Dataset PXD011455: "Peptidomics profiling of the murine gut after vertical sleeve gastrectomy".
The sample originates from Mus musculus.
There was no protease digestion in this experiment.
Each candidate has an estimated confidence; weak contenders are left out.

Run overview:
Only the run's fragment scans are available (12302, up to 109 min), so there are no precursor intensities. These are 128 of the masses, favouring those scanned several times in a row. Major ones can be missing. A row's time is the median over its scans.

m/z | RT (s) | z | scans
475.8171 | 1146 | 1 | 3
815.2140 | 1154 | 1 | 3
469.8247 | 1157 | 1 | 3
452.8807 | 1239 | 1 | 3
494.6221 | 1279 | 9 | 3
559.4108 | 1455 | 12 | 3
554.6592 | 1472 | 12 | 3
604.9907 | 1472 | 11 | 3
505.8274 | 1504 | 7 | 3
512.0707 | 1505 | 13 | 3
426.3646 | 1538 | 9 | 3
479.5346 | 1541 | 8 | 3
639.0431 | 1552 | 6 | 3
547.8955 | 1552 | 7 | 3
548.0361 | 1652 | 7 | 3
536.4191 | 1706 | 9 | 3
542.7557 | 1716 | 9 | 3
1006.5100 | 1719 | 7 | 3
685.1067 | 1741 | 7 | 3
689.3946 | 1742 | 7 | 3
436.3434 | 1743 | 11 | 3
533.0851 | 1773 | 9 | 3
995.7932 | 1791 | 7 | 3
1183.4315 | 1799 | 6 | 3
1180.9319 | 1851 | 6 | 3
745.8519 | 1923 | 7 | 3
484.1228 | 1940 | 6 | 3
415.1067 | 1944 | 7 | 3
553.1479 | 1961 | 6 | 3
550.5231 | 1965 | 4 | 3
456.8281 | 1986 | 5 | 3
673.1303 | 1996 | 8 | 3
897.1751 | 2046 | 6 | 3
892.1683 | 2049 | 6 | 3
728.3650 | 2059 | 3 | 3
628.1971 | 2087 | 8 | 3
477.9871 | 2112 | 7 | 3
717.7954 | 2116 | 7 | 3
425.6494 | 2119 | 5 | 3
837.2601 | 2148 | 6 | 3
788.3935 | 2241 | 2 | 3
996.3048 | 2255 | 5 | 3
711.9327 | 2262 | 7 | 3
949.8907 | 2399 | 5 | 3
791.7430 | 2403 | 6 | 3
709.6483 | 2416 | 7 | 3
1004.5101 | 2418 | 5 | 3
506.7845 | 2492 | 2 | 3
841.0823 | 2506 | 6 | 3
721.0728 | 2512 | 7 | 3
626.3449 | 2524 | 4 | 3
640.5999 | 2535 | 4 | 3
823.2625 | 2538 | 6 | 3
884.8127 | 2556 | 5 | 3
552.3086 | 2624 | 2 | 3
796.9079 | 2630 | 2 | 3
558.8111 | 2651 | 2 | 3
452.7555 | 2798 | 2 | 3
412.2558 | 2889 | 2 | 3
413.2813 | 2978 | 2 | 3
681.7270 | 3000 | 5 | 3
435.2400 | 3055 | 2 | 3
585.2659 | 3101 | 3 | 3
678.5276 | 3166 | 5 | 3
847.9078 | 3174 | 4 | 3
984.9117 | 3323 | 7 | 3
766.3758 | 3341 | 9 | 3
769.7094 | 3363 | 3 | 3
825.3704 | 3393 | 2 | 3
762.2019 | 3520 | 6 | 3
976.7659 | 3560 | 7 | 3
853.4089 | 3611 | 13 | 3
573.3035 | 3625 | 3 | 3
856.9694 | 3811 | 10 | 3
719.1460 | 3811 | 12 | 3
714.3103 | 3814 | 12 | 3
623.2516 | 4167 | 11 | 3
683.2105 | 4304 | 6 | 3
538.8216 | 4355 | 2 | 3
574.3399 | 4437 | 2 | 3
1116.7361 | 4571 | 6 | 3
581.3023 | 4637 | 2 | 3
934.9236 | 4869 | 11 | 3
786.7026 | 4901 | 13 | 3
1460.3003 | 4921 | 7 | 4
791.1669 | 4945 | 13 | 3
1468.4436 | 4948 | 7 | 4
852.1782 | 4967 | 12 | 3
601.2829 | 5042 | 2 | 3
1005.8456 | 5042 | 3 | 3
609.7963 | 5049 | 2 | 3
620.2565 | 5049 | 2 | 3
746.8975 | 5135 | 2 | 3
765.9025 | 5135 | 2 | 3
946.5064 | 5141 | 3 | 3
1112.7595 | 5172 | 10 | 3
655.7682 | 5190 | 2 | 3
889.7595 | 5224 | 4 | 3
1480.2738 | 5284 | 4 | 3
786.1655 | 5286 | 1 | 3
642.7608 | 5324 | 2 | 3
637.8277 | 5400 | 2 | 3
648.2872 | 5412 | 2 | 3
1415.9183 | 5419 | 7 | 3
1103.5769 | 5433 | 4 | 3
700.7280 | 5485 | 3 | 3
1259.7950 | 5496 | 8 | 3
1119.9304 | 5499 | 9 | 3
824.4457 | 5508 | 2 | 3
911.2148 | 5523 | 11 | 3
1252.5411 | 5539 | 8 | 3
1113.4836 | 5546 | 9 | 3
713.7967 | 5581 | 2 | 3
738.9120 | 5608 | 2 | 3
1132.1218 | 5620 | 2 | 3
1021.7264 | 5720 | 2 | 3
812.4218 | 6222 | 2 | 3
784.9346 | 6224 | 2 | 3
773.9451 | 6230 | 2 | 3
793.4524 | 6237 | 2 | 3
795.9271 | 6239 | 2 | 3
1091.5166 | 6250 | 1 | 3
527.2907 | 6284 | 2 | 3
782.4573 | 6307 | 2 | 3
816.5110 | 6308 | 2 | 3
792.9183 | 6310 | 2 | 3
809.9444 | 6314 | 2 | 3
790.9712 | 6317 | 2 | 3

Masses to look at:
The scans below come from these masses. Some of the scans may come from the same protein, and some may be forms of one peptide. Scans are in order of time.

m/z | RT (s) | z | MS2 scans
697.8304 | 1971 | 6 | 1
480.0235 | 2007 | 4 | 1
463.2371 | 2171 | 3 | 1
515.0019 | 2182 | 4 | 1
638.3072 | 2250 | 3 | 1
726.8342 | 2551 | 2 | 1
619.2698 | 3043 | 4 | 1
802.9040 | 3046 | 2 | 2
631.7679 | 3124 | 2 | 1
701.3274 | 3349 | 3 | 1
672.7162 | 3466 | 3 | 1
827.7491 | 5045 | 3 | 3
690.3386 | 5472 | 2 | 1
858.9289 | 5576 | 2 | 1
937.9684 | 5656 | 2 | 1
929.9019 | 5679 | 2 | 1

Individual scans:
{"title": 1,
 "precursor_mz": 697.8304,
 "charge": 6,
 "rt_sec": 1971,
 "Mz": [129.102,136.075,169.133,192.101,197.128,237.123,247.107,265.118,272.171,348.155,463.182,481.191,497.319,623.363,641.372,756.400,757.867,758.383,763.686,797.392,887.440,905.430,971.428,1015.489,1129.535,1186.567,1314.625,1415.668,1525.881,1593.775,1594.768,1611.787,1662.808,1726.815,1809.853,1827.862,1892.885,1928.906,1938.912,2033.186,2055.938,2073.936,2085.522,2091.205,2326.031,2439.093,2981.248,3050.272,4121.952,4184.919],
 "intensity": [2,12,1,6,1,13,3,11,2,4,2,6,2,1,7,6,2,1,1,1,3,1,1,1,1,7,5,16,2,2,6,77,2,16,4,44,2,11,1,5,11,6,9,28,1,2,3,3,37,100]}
What each peak is: nothing assigned
Ranking: no confident match

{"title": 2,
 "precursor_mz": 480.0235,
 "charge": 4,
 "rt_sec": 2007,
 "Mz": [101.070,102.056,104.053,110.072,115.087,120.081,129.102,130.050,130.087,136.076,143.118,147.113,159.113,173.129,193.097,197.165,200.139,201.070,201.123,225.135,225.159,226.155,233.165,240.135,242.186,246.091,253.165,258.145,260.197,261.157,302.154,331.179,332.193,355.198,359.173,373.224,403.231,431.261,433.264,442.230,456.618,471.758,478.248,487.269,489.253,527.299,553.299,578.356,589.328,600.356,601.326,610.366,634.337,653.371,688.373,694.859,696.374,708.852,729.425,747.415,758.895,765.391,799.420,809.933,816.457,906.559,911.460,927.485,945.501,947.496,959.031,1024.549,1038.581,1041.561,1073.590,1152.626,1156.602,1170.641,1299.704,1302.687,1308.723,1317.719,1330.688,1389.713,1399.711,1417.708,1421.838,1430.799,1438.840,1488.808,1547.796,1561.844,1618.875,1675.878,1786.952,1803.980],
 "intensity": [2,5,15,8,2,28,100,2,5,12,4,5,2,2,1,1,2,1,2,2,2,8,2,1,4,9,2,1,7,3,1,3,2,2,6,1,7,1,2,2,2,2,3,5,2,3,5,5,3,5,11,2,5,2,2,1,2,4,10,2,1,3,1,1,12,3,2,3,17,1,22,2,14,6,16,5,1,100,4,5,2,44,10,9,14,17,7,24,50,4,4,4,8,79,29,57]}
What each peak is: 147.113 is y1 | 260.197 is y2 | 729.425 is y6 | 816.457 is y7 | 945.501 is y8 | 1073.590 is y9 | 1170.641 is y10 | 1317.719 is y11 | 1430.799 is y12 | 1561.844 is y13 | 1618.875 is y14 | 809.933 is y14++ | 1675.878 is y15 | 1803.980 is y16 | 242.186 is b2 | 487.269 is b5 | 600.356 is b6 | 747.415 is b7 | 553.299 is b15+++ | 129.102 is y1-H2O | 130.087 is y1-NH3 | 799.420 is y7-NH3 | 927.485 is y8-H2O | 1152.626 is y10-H2O | 1299.704 is y11-H2O | 1786.952 is y16-NH3 | 225.159 is b2-NH3 | 959.031 is precursor++ | 226.155 is internal PK | 240.135 is internal KE-H2O | 246.091 is internal GGM | 258.145 is internal KE | 302.154 is internal GML | 355.198 is internal PKE | 359.173 is internal GGML | 373.224 is internal FPK | 442.230 is internal PKES | 489.253 is internal MLFP | 102.056 is immonium E | 104.053 is immonium M | 120.081 is immonium F
Ranking:
#1 LKGGMLFPKESPSRELK 0.99

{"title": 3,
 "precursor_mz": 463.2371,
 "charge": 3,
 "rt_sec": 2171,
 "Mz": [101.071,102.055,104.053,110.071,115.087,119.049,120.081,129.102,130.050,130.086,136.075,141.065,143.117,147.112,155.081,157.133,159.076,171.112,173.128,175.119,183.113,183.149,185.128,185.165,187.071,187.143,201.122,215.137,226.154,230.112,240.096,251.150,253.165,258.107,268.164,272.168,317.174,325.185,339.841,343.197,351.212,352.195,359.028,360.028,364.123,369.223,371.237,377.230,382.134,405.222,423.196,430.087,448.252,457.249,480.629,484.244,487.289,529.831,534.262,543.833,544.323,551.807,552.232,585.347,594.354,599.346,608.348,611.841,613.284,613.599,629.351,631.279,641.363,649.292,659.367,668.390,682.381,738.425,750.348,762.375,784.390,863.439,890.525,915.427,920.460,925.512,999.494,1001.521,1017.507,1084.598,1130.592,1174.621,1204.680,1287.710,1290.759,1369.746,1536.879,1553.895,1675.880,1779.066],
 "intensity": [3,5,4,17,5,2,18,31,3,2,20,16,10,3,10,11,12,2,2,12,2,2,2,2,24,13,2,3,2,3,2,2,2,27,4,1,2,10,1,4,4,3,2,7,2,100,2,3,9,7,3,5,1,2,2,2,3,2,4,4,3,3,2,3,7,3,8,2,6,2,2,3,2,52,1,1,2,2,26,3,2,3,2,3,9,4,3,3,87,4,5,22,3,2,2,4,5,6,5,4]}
What each peak is: 175.119 is y1 | 272.168 is y2 | 369.223 is y3 | 484.244 is y4 | 613.284 is y5 | 750.348 is y6 | 863.439 is y7 | 920.460 is y8 | 1017.507 is y9 | 1130.592 is y10 | 187.071 is b2 | 258.107 is b3 | 351.212 is y3-H2O | 352.195 is y3-NH3 | 999.494 is y9-H2O | 240.096 is b3-H2O | 159.076 is a2 | 230.112 is a3 | 143.117 is internal GI-CO | 155.081 is internal PG | 157.133 is internal AI-CO | 171.112 is internal GI | 185.128 is internal AI | 251.150 is internal IH | 268.164 is internal IPG | 364.123 is internal HED-H2O | 382.134 is internal HED | 405.222 is internal PGIH | 534.262 is internal PGIHE | 649.292 is internal PGIHED | 102.055 is immonium E | 110.071 is immonium H
Ranking:
#1 ADAIPGIHEDPPR 0.99

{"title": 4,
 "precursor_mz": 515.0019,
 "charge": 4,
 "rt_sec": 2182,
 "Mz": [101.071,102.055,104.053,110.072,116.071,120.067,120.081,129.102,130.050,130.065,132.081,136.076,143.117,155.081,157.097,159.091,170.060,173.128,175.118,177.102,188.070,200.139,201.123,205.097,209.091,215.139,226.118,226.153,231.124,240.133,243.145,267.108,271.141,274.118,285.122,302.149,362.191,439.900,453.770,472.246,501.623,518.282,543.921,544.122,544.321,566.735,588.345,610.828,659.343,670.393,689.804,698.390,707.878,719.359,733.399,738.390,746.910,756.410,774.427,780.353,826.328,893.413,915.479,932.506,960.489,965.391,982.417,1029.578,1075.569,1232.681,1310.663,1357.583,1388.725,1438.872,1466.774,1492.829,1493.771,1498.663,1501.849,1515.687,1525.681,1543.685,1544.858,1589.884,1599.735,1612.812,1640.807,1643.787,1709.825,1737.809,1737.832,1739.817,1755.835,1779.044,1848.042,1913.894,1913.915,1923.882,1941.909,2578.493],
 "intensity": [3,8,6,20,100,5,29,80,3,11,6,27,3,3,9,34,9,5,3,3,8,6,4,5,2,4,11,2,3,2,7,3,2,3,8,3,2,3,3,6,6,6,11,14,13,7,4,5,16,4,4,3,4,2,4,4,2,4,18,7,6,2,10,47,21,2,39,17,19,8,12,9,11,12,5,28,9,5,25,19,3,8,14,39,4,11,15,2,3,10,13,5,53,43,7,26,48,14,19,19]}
What each peak is: 116.071 is y1 | 302.149 is y2 | 1075.569 is y9 | 157.097 is b2 | 271.141 is b3 | 780.353 is b7 | 982.417 is b9 | 1640.807 is b15 | 1755.835 is b16 | 1941.909 is b17 | 518.282 is b5-H2O | 965.391 is b9-NH3 | 1737.832 is b16-H2O | 1923.882 is b17-H2O | 129.102 is a2 | 243.145 is a3 | 1612.812 is a15 | 1913.915 is a17 | 102.055 is immonium E | 110.072 is immonium H | 120.081 is immonium F | 159.091 is immonium W
Ranking:
#1 GVNKHEDSDIRGKGFDWP 0.90

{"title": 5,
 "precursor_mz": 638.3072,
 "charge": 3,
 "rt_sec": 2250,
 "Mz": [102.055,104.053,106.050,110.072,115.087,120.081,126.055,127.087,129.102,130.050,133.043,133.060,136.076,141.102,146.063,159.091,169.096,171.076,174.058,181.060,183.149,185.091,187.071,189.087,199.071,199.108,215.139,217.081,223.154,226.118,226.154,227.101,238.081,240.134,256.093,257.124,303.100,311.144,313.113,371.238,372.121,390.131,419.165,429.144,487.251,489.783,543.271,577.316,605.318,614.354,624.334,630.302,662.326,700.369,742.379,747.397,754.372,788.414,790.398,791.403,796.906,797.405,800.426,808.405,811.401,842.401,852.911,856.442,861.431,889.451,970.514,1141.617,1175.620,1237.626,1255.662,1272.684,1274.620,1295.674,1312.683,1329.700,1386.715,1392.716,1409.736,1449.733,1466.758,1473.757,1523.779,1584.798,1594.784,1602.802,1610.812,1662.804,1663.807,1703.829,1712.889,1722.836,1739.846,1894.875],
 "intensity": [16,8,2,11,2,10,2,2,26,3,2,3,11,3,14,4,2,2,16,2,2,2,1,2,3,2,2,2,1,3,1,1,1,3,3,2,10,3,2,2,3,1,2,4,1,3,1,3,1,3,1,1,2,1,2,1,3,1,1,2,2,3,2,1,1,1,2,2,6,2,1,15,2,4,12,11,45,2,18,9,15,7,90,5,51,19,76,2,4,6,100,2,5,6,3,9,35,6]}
What each peak is: 489.783 is y9++ | 1141.617 is y10 | 1255.662 is y11 | 1312.683 is y12 | 1409.736 is y13 | 1466.758 is y14 | 1523.779 is y15 | 1610.812 is y16 | 1739.846 is y17 | 174.058 is b1 | 303.100 is b2 | 390.131 is b3 | 1392.716 is y13-NH3 | 1449.733 is y14-NH3 | 796.906 is y16-H2O++ | 1722.836 is y17-NH3 | 861.431 is y17-H2O++ | 372.121 is b3-H2O | 429.144 is b4-H2O | 146.063 is a1 | 189.087 is internal ES-CO | 199.071 is internal ES-H2O | 217.081 is internal ES | 102.055 is immonium E | 104.053 is immonium M | 110.072 is immonium H | 136.076 is immonium Y
Ranking:
#1 (+42.01)-MESGGPGNYSAAARRPLH 0.99

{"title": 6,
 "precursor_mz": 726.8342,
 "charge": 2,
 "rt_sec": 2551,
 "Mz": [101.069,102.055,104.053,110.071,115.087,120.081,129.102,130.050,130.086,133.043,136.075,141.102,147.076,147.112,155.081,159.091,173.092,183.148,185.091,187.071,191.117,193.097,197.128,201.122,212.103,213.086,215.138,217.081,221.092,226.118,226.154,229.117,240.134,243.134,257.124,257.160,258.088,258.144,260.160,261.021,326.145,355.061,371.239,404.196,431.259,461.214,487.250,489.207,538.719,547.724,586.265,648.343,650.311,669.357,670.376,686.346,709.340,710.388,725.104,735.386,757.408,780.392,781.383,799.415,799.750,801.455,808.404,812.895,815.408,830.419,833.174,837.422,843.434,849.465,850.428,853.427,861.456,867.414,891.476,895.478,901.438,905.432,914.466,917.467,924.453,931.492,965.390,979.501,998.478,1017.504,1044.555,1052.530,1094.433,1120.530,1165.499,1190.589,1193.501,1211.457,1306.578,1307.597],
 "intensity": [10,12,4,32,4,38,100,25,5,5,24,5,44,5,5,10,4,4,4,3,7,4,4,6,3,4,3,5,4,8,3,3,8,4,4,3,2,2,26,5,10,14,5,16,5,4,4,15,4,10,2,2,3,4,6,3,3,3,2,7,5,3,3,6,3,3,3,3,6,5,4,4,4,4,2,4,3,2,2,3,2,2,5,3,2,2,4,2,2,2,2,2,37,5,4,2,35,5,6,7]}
What each peak is: 147.076 is y1 | 260.160 is y2 | 867.414 is y7 | 326.145 is b3 | 489.207 is b4 | 586.265 is b5 | 965.390 is b8 | 1094.433 is b9 | 547.724 is b9++ | 1193.501 is b10 | 1306.578 is b11 | 130.050 is y1-NH3 | 243.134 is y2-NH3 | 686.346 is y6-H2O | 538.719 is b9-H2O++ | 461.214 is a4 | 101.069 is immonium Q | 102.055 is immonium E | 110.071 is immonium H | 136.075 is immonium Y
Ranking:
#1 TSHYPYSEEVLQ 0.99

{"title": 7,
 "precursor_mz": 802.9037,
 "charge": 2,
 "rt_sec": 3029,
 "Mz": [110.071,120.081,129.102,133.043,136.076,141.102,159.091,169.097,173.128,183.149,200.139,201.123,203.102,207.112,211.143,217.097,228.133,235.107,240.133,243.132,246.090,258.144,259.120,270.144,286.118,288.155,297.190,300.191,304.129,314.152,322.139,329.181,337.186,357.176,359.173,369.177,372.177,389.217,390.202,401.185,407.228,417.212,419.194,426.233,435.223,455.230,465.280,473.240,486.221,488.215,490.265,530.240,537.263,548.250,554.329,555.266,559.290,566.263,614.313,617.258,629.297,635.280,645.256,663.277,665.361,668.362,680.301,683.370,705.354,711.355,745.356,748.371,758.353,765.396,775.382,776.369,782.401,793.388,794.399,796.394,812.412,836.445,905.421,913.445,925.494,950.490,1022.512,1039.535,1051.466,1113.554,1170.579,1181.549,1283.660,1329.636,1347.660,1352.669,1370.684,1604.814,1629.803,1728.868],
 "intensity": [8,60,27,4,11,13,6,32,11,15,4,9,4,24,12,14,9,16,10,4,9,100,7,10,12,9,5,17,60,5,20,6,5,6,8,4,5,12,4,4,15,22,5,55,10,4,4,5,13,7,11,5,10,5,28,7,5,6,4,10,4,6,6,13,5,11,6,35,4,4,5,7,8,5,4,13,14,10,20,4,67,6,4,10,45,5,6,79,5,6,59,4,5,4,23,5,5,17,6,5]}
What each peak is: 258.144 is y3 | 329.181 is y4 | 426.233 is y5 | 554.329 is y6 | 683.370 is y7 | 812.412 is y8 | 925.494 is y9 | 1039.535 is y10 | 1170.579 is y11 | 1283.660 is y12 | 1370.684 is y13 | 235.107 is b2 | 322.139 is b3 | 435.223 is b4 | 566.263 is b5 | 680.301 is b6 | 793.388 is b7 | 1051.466 is b9 | 1347.660 is b12 | 240.133 is y3-H2O | 665.361 is y7-H2O | 1022.512 is y10-NH3 | 217.097 is b2-H2O | 304.129 is b3-H2O | 417.212 is b4-H2O | 548.250 is b5-H2O | 663.277 is b6-NH3 | 775.382 is b7-H2O | 776.369 is b7-NH3 | 1329.636 is b12-H2O | 207.112 is a2 | 407.228 is a4 | 765.396 is a7 | 141.102 is internal PA-CO | 169.097 is internal PA | 173.128 is internal SL-CO | 200.139 is internal NL-CO | 201.123 is internal SL | 228.133 is internal NL | 243.132 is internal LE | 246.090 is internal MN | 270.144 is internal SSL-H2O | 288.155 is internal SSL | 297.190 is internal KPA | 337.186 is internal PAPA | 357.176 is internal NLE | 359.173 is internal LMN | 372.177 is internal LEE | 419.194 is internal SSLM | 486.221 is internal NLEE | 488.215 is internal MNLE | 120.081 is immonium F
Ranking:
#1 FSSLMNLEEKPAPAA 0.99

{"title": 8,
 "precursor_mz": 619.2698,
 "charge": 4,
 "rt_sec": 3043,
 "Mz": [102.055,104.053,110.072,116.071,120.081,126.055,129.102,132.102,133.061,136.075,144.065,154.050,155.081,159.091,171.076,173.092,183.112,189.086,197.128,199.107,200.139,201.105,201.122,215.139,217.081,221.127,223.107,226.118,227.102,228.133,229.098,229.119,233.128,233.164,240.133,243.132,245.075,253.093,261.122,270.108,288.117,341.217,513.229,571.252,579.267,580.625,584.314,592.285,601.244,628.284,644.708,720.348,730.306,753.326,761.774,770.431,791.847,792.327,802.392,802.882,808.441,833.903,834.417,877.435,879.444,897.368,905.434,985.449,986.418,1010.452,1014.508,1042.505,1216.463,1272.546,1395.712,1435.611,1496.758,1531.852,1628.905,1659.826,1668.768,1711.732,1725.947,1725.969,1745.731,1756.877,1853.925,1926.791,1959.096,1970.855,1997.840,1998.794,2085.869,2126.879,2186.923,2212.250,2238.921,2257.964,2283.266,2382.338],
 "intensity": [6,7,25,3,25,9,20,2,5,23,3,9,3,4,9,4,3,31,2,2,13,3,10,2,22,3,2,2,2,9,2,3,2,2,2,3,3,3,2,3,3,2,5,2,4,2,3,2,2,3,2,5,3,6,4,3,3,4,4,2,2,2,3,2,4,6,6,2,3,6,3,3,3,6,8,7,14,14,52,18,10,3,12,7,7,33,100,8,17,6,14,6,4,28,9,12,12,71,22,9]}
What each peak is: 132.102 is y1 | 513.229 is y4 | 986.418 is y7 | 1216.463 is y9 | 1970.855 is y15 | 2085.869 is y16 | 2186.923 is y17 | 2257.964 is y18 | 753.326 is y18+++ | 217.081 is b2 | 288.117 is b3 | 243.132 is y2-H2O | 270.108 is b3-H2O | 189.086 is a2 | 102.055 is immonium E | 110.072 is immonium H | 120.081 is immonium F | 136.075 is immonium Y
Ranking:
#1 SEATDYGRQLHDDYFYHDEL 0.90

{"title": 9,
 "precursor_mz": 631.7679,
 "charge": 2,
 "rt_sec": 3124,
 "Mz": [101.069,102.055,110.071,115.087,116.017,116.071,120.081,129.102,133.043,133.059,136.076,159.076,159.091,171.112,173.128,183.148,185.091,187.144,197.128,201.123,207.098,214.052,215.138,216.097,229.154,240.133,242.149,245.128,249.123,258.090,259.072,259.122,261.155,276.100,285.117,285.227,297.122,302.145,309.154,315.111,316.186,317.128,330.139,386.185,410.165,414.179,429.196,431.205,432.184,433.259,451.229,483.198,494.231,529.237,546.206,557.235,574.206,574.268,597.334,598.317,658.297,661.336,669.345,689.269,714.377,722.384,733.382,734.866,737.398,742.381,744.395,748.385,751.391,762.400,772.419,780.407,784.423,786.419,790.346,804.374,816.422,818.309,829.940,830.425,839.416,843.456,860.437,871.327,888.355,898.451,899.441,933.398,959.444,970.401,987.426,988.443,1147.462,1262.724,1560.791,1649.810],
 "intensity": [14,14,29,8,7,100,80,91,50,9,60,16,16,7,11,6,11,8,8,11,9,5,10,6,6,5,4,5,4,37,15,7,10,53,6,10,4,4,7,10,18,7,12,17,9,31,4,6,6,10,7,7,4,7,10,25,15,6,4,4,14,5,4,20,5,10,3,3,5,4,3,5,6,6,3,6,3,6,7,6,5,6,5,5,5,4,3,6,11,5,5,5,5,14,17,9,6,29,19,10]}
What each peak is: 116.071 is y1 | 276.100 is y2 | 432.184 is y4 | 689.269 is y6 | 933.398 is y8 | 159.076 is b2 | 216.097 is b3 | 330.139 is b4 | 574.268 is b6 | 888.355 is b9 | 987.426 is b10 | 1147.462 is b11 | 258.090 is y2-H2O | 414.179 is y4-H2O | 410.165 is b5-NH3 | 557.235 is b6-NH3 | 871.327 is b9-NH3 | 970.401 is b10-NH3 | 302.145 is a4 | 315.111 is internal PC(+57.02)G | 317.128 is internal C(+57.02)GV | 574.206 is internal PC(+57.02)GVC(+57.02) | 658.297 is internal PFPC(+57.02)GV | 120.081 is immonium F | 133.043 is immonium C(cam)
Ranking:
#1 SAGNPFPC(+57.02)GVC(+57.02)P 0.99

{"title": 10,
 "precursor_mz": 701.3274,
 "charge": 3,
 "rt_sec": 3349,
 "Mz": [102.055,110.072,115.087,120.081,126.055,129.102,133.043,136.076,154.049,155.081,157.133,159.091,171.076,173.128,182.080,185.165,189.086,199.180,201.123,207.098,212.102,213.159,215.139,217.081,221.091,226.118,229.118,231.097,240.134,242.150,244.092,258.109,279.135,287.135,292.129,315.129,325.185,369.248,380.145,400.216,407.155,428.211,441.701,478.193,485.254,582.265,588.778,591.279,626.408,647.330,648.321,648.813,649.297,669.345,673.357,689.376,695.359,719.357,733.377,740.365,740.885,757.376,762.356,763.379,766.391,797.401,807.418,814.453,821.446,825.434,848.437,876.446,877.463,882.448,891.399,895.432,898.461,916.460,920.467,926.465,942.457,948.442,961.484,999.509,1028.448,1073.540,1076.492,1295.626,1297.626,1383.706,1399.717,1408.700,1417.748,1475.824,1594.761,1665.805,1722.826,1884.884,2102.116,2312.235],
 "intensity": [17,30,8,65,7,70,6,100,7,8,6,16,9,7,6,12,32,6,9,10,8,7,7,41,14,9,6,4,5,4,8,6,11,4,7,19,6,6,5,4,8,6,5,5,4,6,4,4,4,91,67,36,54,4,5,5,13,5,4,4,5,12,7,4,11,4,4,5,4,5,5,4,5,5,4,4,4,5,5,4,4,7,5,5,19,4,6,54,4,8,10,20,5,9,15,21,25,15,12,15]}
What each peak is: 647.330 is y5 | 762.356 is y6 | 891.399 is y7 | 1028.448 is y8 | 1295.626 is y11 | 648.321 is y11++ | 1408.700 is y12 | 740.365 is y13++ | 1594.761 is y14 | 1665.805 is y15 | 1722.826 is y16 | 217.081 is b2 | 380.145 is b3 | 591.279 is y10-NH3++ | 189.086 is a2 | 155.081 is internal PG | 221.091 is internal YG | 244.092 is internal GAD | 258.109 is internal ADA | 292.129 is internal YGA | 315.129 is internal GADA | 407.155 is internal YGAD | 649.297 is internal PGIHED | 102.055 is immonium E | 110.072 is immonium H | 120.081 is immonium F | 136.076 is immonium Y
Ranking:
#1 SEYGADAIPGIHEDPPRMF 0.99

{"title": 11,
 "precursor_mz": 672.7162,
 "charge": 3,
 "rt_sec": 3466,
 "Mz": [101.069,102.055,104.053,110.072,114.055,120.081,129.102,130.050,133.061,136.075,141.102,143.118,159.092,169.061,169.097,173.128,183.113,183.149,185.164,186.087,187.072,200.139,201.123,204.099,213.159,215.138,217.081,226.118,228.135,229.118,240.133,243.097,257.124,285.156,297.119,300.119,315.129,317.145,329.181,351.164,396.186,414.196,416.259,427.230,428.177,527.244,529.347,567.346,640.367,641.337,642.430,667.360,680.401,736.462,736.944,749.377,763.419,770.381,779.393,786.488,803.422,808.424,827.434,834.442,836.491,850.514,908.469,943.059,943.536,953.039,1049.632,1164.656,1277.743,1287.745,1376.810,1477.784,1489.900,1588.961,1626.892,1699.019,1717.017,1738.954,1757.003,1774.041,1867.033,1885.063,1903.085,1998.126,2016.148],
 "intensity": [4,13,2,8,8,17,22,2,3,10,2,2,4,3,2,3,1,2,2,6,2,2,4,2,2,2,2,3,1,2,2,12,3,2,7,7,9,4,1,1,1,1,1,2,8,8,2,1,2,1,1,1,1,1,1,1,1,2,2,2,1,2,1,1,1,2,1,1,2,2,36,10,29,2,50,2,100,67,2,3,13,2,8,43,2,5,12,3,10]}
What each peak is: 416.259 is y4 | 529.347 is y5 | 642.430 is y6 | 1049.632 is y10 | 1164.656 is y11 | 1277.743 is y12 | 1376.810 is y13 | 1489.900 is y14 | 1588.961 is y15 | 1717.017 is y16 | 1774.041 is y17 | 1903.085 is y18 | 114.055 is b1 | 243.097 is b2 | 300.119 is b3 | 428.177 is b4 | 527.244 is b5 | 680.401 is y13-NH3++ | 736.944 is y14-NH3++ | 1699.019 is y16-H2O | 1757.003 is y17-NH3 | 1885.063 is y18-H2O | 943.536 is y18-NH3++ | 169.061 is internal EG-H2O | 185.164 is internal VL-CO | 186.087 is internal GQ | 187.072 is internal EG | 200.139 is internal QV-CO | 201.123 is internal LD-CO | 213.159 is internal VL | 228.135 is internal QV | 229.118 is internal LD | 285.156 is internal GQV | 297.119 is internal EGQ-H2O | 315.129 is internal EGQ | 414.196 is internal EGQV | 102.055 is immonium E | 110.072 is immonium H
Ranking:
#1 (+42.01)-AEGQVLVLDGRGHLLGRLA 0.99

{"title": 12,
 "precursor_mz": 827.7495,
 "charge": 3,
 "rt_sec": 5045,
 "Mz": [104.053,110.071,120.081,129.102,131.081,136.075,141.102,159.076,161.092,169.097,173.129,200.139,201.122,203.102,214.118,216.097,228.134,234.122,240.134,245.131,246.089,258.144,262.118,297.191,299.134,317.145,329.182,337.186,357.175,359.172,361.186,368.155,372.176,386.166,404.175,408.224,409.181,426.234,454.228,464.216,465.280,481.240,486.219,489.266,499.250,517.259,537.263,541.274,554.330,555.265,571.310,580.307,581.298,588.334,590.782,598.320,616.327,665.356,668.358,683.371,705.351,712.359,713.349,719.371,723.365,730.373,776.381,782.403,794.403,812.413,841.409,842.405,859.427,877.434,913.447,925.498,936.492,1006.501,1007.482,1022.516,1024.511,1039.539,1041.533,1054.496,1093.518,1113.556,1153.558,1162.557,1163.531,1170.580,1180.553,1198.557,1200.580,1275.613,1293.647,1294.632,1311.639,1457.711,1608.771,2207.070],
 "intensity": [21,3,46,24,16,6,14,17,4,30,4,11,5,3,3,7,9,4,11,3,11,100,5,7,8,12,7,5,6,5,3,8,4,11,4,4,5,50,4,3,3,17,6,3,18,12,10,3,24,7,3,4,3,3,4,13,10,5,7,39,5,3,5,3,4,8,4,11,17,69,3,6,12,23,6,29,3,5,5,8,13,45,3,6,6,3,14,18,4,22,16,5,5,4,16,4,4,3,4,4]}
Relative to scan 7, this peptide measures about 876.43 Da heavier. Shared peaks include scan 7's y4, y5, y6, y7, y8, y9, y10 and y11.
What each peak is: 161.092 is y2 | 258.144 is y3 | 329.182 is y4 | 426.234 is y5 | 554.330 is y6 | 683.371 is y7 | 812.413 is y8 | 925.498 is y9 | 1039.539 is y10 | 1170.580 is y11 | 159.076 is b2 | 216.097 is b3 | 317.145 is b4 | 404.175 is b5 | 517.259 is b6 | 616.327 is b7 | 730.373 is b8 | 877.434 is b9 | 1024.511 is b10 | 240.134 is y3-H2O | 665.356 is y7-H2O | 794.403 is y8-H2O | 1022.516 is y10-NH3 | 1153.558 is y11-NH3 | 299.134 is b4-H2O | 386.166 is b5-H2O | 499.250 is b6-H2O | 598.320 is b7-H2O | 712.359 is b8-H2O | 713.349 is b8-NH3 | 859.427 is b9-H2O | 1006.501 is b10-H2O | 1007.482 is b10-NH3 | 1093.518 is b11-H2O | 1180.553 is b12-H2O | 1293.647 is b13-H2O | 1294.632 is b13-NH3 | 2207.070 is b21-NH3 | 131.081 is a2 | 489.266 is a6 | 588.334 is a7 | 141.102 is internal PA-CO | 169.097 is internal PA | 173.129 is internal SL-CO | 200.139 is internal NL-CO | 201.122 is internal SL | 214.118 is internal VN | 228.134 is internal NL | 234.122 is internal NF-CO | 245.131 is internal LM | 246.089 is internal MN | 262.118 is internal NF | 297.191 is internal KPA | 337.186 is internal PAPA | 357.175 is internal NLE | 359.172 is internal LMN | 361.186 is internal VNF | 372.176 is internal LEE | 486.219 is internal NLEE | 104.053 is immonium M | 120.081 is immonium F
Ranking:
#1 SAGTSLVNFFSSLMNLEEKPAPAA 0.99

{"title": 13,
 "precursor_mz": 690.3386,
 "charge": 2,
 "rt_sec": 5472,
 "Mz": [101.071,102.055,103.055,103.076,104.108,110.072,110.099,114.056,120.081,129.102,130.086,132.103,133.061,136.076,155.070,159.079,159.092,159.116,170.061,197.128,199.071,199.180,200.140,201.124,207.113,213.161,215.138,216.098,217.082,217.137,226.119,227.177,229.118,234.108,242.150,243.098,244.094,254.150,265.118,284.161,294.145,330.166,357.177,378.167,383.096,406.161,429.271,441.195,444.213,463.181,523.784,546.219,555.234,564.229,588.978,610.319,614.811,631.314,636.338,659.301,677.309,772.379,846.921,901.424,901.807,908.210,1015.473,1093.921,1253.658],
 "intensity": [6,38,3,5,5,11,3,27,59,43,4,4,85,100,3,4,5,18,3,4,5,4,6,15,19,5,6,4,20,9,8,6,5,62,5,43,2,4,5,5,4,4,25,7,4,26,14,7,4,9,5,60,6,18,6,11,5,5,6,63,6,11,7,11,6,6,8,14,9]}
What each peak is: 133.061 is y1 | 234.108 is y2 | 114.056 is b1 | 243.098 is b2 | 406.161 is b3 | 463.181 is b4 | 564.229 is b5 | 677.309 is b6 | 216.098 is y2-H2O | 217.082 is y2-NH3 | 330.166 is y3-NH3 | 444.213 is y4-H2O | 546.219 is b5-H2O | 659.301 is b6-H2O | 772.379 is b7-H2O | 901.424 is b8-NH3 | 1015.473 is b9-H2O | 378.167 is a3 | 197.128 is internal TL-H2O | 199.180 is internal LL-CO | 201.124 is internal DL-CO | 215.138 is internal TL | 227.177 is internal LL | 229.118 is internal DL | 242.150 is internal LQ | 244.094 is internal QD | 357.177 is internal LQD | 101.071 is immonium Q | 102.055 is immonium E | 136.076 is immonium Y
Ranking:
#1 (+42.01)-AEYGTLLQDLTN 0.99

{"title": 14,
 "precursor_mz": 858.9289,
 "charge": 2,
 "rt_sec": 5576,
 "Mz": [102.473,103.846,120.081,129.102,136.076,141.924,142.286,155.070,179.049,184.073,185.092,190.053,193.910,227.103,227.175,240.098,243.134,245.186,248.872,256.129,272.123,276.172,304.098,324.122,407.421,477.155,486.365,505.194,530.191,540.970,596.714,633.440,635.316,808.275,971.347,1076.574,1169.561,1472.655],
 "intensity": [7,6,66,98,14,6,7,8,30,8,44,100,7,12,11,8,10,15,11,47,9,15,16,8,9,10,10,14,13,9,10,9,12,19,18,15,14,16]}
What each peak is: 245.186 is y2 | 486.365 is y4 | 633.440 is y5 | 190.053 is b1 | 304.098 is b2 | 530.191 is b4 | 808.275 is b6 | 971.347 is b7 | 1472.655 is b11 | 227.175 is y2-H2O | 240.098 is b2-CH4SO | 505.194 is internal PEYD | 120.081 is immonium F | 136.076 is immonium Y
Ranking:
#1 (+42.01)-M(+15.99)NPEYDYLFKLLL 0.99

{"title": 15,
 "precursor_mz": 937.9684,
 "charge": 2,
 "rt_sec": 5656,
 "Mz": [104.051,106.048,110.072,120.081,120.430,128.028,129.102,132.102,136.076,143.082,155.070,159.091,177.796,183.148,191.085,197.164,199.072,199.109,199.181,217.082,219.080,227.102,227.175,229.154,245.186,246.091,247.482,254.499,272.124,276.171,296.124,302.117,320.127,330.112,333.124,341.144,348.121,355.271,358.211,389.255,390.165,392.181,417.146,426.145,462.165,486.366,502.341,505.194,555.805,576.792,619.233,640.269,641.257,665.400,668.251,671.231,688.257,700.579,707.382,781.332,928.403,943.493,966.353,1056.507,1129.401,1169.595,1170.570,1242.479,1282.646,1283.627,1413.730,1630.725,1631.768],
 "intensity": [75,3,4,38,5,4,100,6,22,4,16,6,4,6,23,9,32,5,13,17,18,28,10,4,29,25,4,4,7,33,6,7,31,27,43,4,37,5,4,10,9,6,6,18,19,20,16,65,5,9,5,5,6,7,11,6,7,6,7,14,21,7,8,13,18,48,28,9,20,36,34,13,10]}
Against scan 14, the neutral mass is about 158.08 Da heavier. Shared peaks include that scan's y2 and y4. Shifted by that mass: scan 14's b2 to 462.165 (b4 here), b4 to 688.257 (b6 here), b6 to 966.353 (b8 here), b7 to 1129.401 (b9 here), b11 to 1630.725 (b13 here).
What each peak is: 132.102 is y1 | 245.186 is y2 | 486.366 is y4 | 707.382 is y11++ | 217.082 is b2 | 348.121 is b3 | 462.165 is b4 | 688.257 is b6 | 966.353 is b8 | 1129.401 is b9 | 1242.479 is b10 | 1630.725 is b13 | 227.175 is y2-H2O | 199.072 is b2-H2O | 330.112 is b3-H2O | 671.231 is b6-NH3 | 320.127 is a3 | 333.124 is internal SMN | 341.144 is internal NPE | 355.271 is internal KLL | 389.255 is internal LFK | 390.165 is internal PEY | 392.181 is internal DYL | 502.341 is internal LFKL | 505.194 is internal PEYD | 668.251 is internal PEYDY | 104.051 is immonium M | 120.081 is immonium F | 136.076 is immonium Y
Ranking:
#1 (+42.01)-SSMNPEYDYLFKLLL 0.99

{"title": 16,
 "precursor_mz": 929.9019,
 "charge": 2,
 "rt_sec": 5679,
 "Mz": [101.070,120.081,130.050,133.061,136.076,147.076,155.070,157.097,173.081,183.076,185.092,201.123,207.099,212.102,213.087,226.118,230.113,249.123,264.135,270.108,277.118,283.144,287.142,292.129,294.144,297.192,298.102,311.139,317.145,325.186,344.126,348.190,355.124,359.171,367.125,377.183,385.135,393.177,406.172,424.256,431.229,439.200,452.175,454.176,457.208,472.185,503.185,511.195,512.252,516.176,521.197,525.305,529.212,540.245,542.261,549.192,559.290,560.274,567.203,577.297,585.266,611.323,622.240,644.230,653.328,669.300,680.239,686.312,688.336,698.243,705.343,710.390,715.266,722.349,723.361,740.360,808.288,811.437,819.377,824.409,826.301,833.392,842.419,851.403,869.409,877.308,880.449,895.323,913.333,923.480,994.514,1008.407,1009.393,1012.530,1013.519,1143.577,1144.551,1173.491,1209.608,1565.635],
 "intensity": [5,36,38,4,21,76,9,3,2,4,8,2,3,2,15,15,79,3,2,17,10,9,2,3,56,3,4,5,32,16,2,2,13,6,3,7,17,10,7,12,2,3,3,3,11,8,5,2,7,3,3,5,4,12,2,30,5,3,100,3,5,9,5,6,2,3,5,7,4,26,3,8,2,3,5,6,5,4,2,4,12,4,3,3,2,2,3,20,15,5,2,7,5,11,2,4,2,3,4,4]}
What each peak is: 147.076 is y1 | 294.144 is y2 | 457.208 is y3 | 585.266 is y4 | 686.312 is y5 | 183.076 is b2 | 298.102 is b3 | 355.124 is b4 | 452.175 is b5 | 567.203 is b6 | 698.243 is b7 | 826.301 is b8 | 913.333 is b9 | 1173.491 is b11 | 130.050 is y1-NH3 | 277.118 is y2-NH3 | 439.200 is y3-H2O | 549.192 is b6-H2O | 680.239 is b7-H2O | 808.288 is b8-H2O | 895.323 is b9-H2O | 1008.407 is b10-H2O | 1009.393 is b10-NH3 | 270.108 is a3 | 185.092 is internal PD-CO | 201.123 is internal SL | 212.102 is internal TQ-H2O | 213.087 is internal PD | 230.113 is internal TQ | 249.123 is internal FT | 264.135 is internal QY-CO | 283.144 is internal YF-CO | 292.129 is internal QY | 311.139 is internal YF | 344.126 is internal PDM | 348.190 is internal SLF | 359.171 is internal FTQ-H2O | 377.183 is internal FTQ | 385.135 is internal DGPD | 393.177 is internal TQY | 472.185 is internal PDMQ | 540.245 is internal FTQY | 101.070 is immonium Q | 120.081 is immonium F | 136.076 is immonium Y
Ranking:
#1 (-17.03)-QADGPDMQSLFTQYFQ 0.99

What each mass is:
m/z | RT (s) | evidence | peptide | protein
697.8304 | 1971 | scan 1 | unlabelled | -
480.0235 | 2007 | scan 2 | LKGGMLFPKESPSRELK | Gusb
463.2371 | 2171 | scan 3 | ADAIPGIHEDPPR | Gusb
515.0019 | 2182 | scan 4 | GVNKHEDSDIRGKGFDWP | Gusb
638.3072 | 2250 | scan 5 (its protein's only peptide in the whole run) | (+42.01)-MESGGPGNYSAAARRPLH | Rnpep (rests on one peptide)
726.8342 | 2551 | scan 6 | TSHYPYSEEVLQ | Gusb
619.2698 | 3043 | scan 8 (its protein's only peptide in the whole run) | SEATDYGRQLHDDYFYHDEL | Rcn2 (rests on one peptide)
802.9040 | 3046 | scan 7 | FSSLMNLEEKPAPAA | Apoa2
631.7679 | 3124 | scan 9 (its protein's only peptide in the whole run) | SAGNPFPC(+57.02)GVC(+57.02)P | Khsrp (rests on one peptide)
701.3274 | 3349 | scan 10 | SEYGADAIPGIHEDPPRMF | Gusb
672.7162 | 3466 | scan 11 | (+42.01)-AEGQVLVLDGRGHLLGRLA | Rpl13a
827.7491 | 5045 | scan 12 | SAGTSLVNFFSSLMNLEEKPAPAA | Apoa2
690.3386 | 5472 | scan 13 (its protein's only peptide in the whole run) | (+42.01)-AEYGTLLQDLTN | Pea15 (rests on one peptide)
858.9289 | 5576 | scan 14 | (+42.01)-M(+15.99)NPEYDYLFKLLL | Rab1a (or a close relative)
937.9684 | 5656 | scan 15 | (+42.01)-SSMNPEYDYLFKLLL | Rab1a
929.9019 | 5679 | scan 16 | (-17.03)-QADGPDMQSLFTQYFQ | Apoa2

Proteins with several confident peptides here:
- Scans 2, 3, 4, 6 and 10: 5 peptides of Beta-glucuronidase (Gusb, P12265). These scans cover residues 23-39, 343-360, 379-390 and 535-553 of its 648 residues.
- Scans 7, 12 and 16: 3 peptides of Apolipoprotein A-II (Apoa2, P09813). These scans cover residues 24-39 and 78-101 of its 102 residues.
- Scans 14 and 15: 2 peptides of Ras-related protein Rab-1A (Rab1a, P62821). These scans cover residues 2-16 of its 205 residues. 1 of the peptides could also come from a close relative.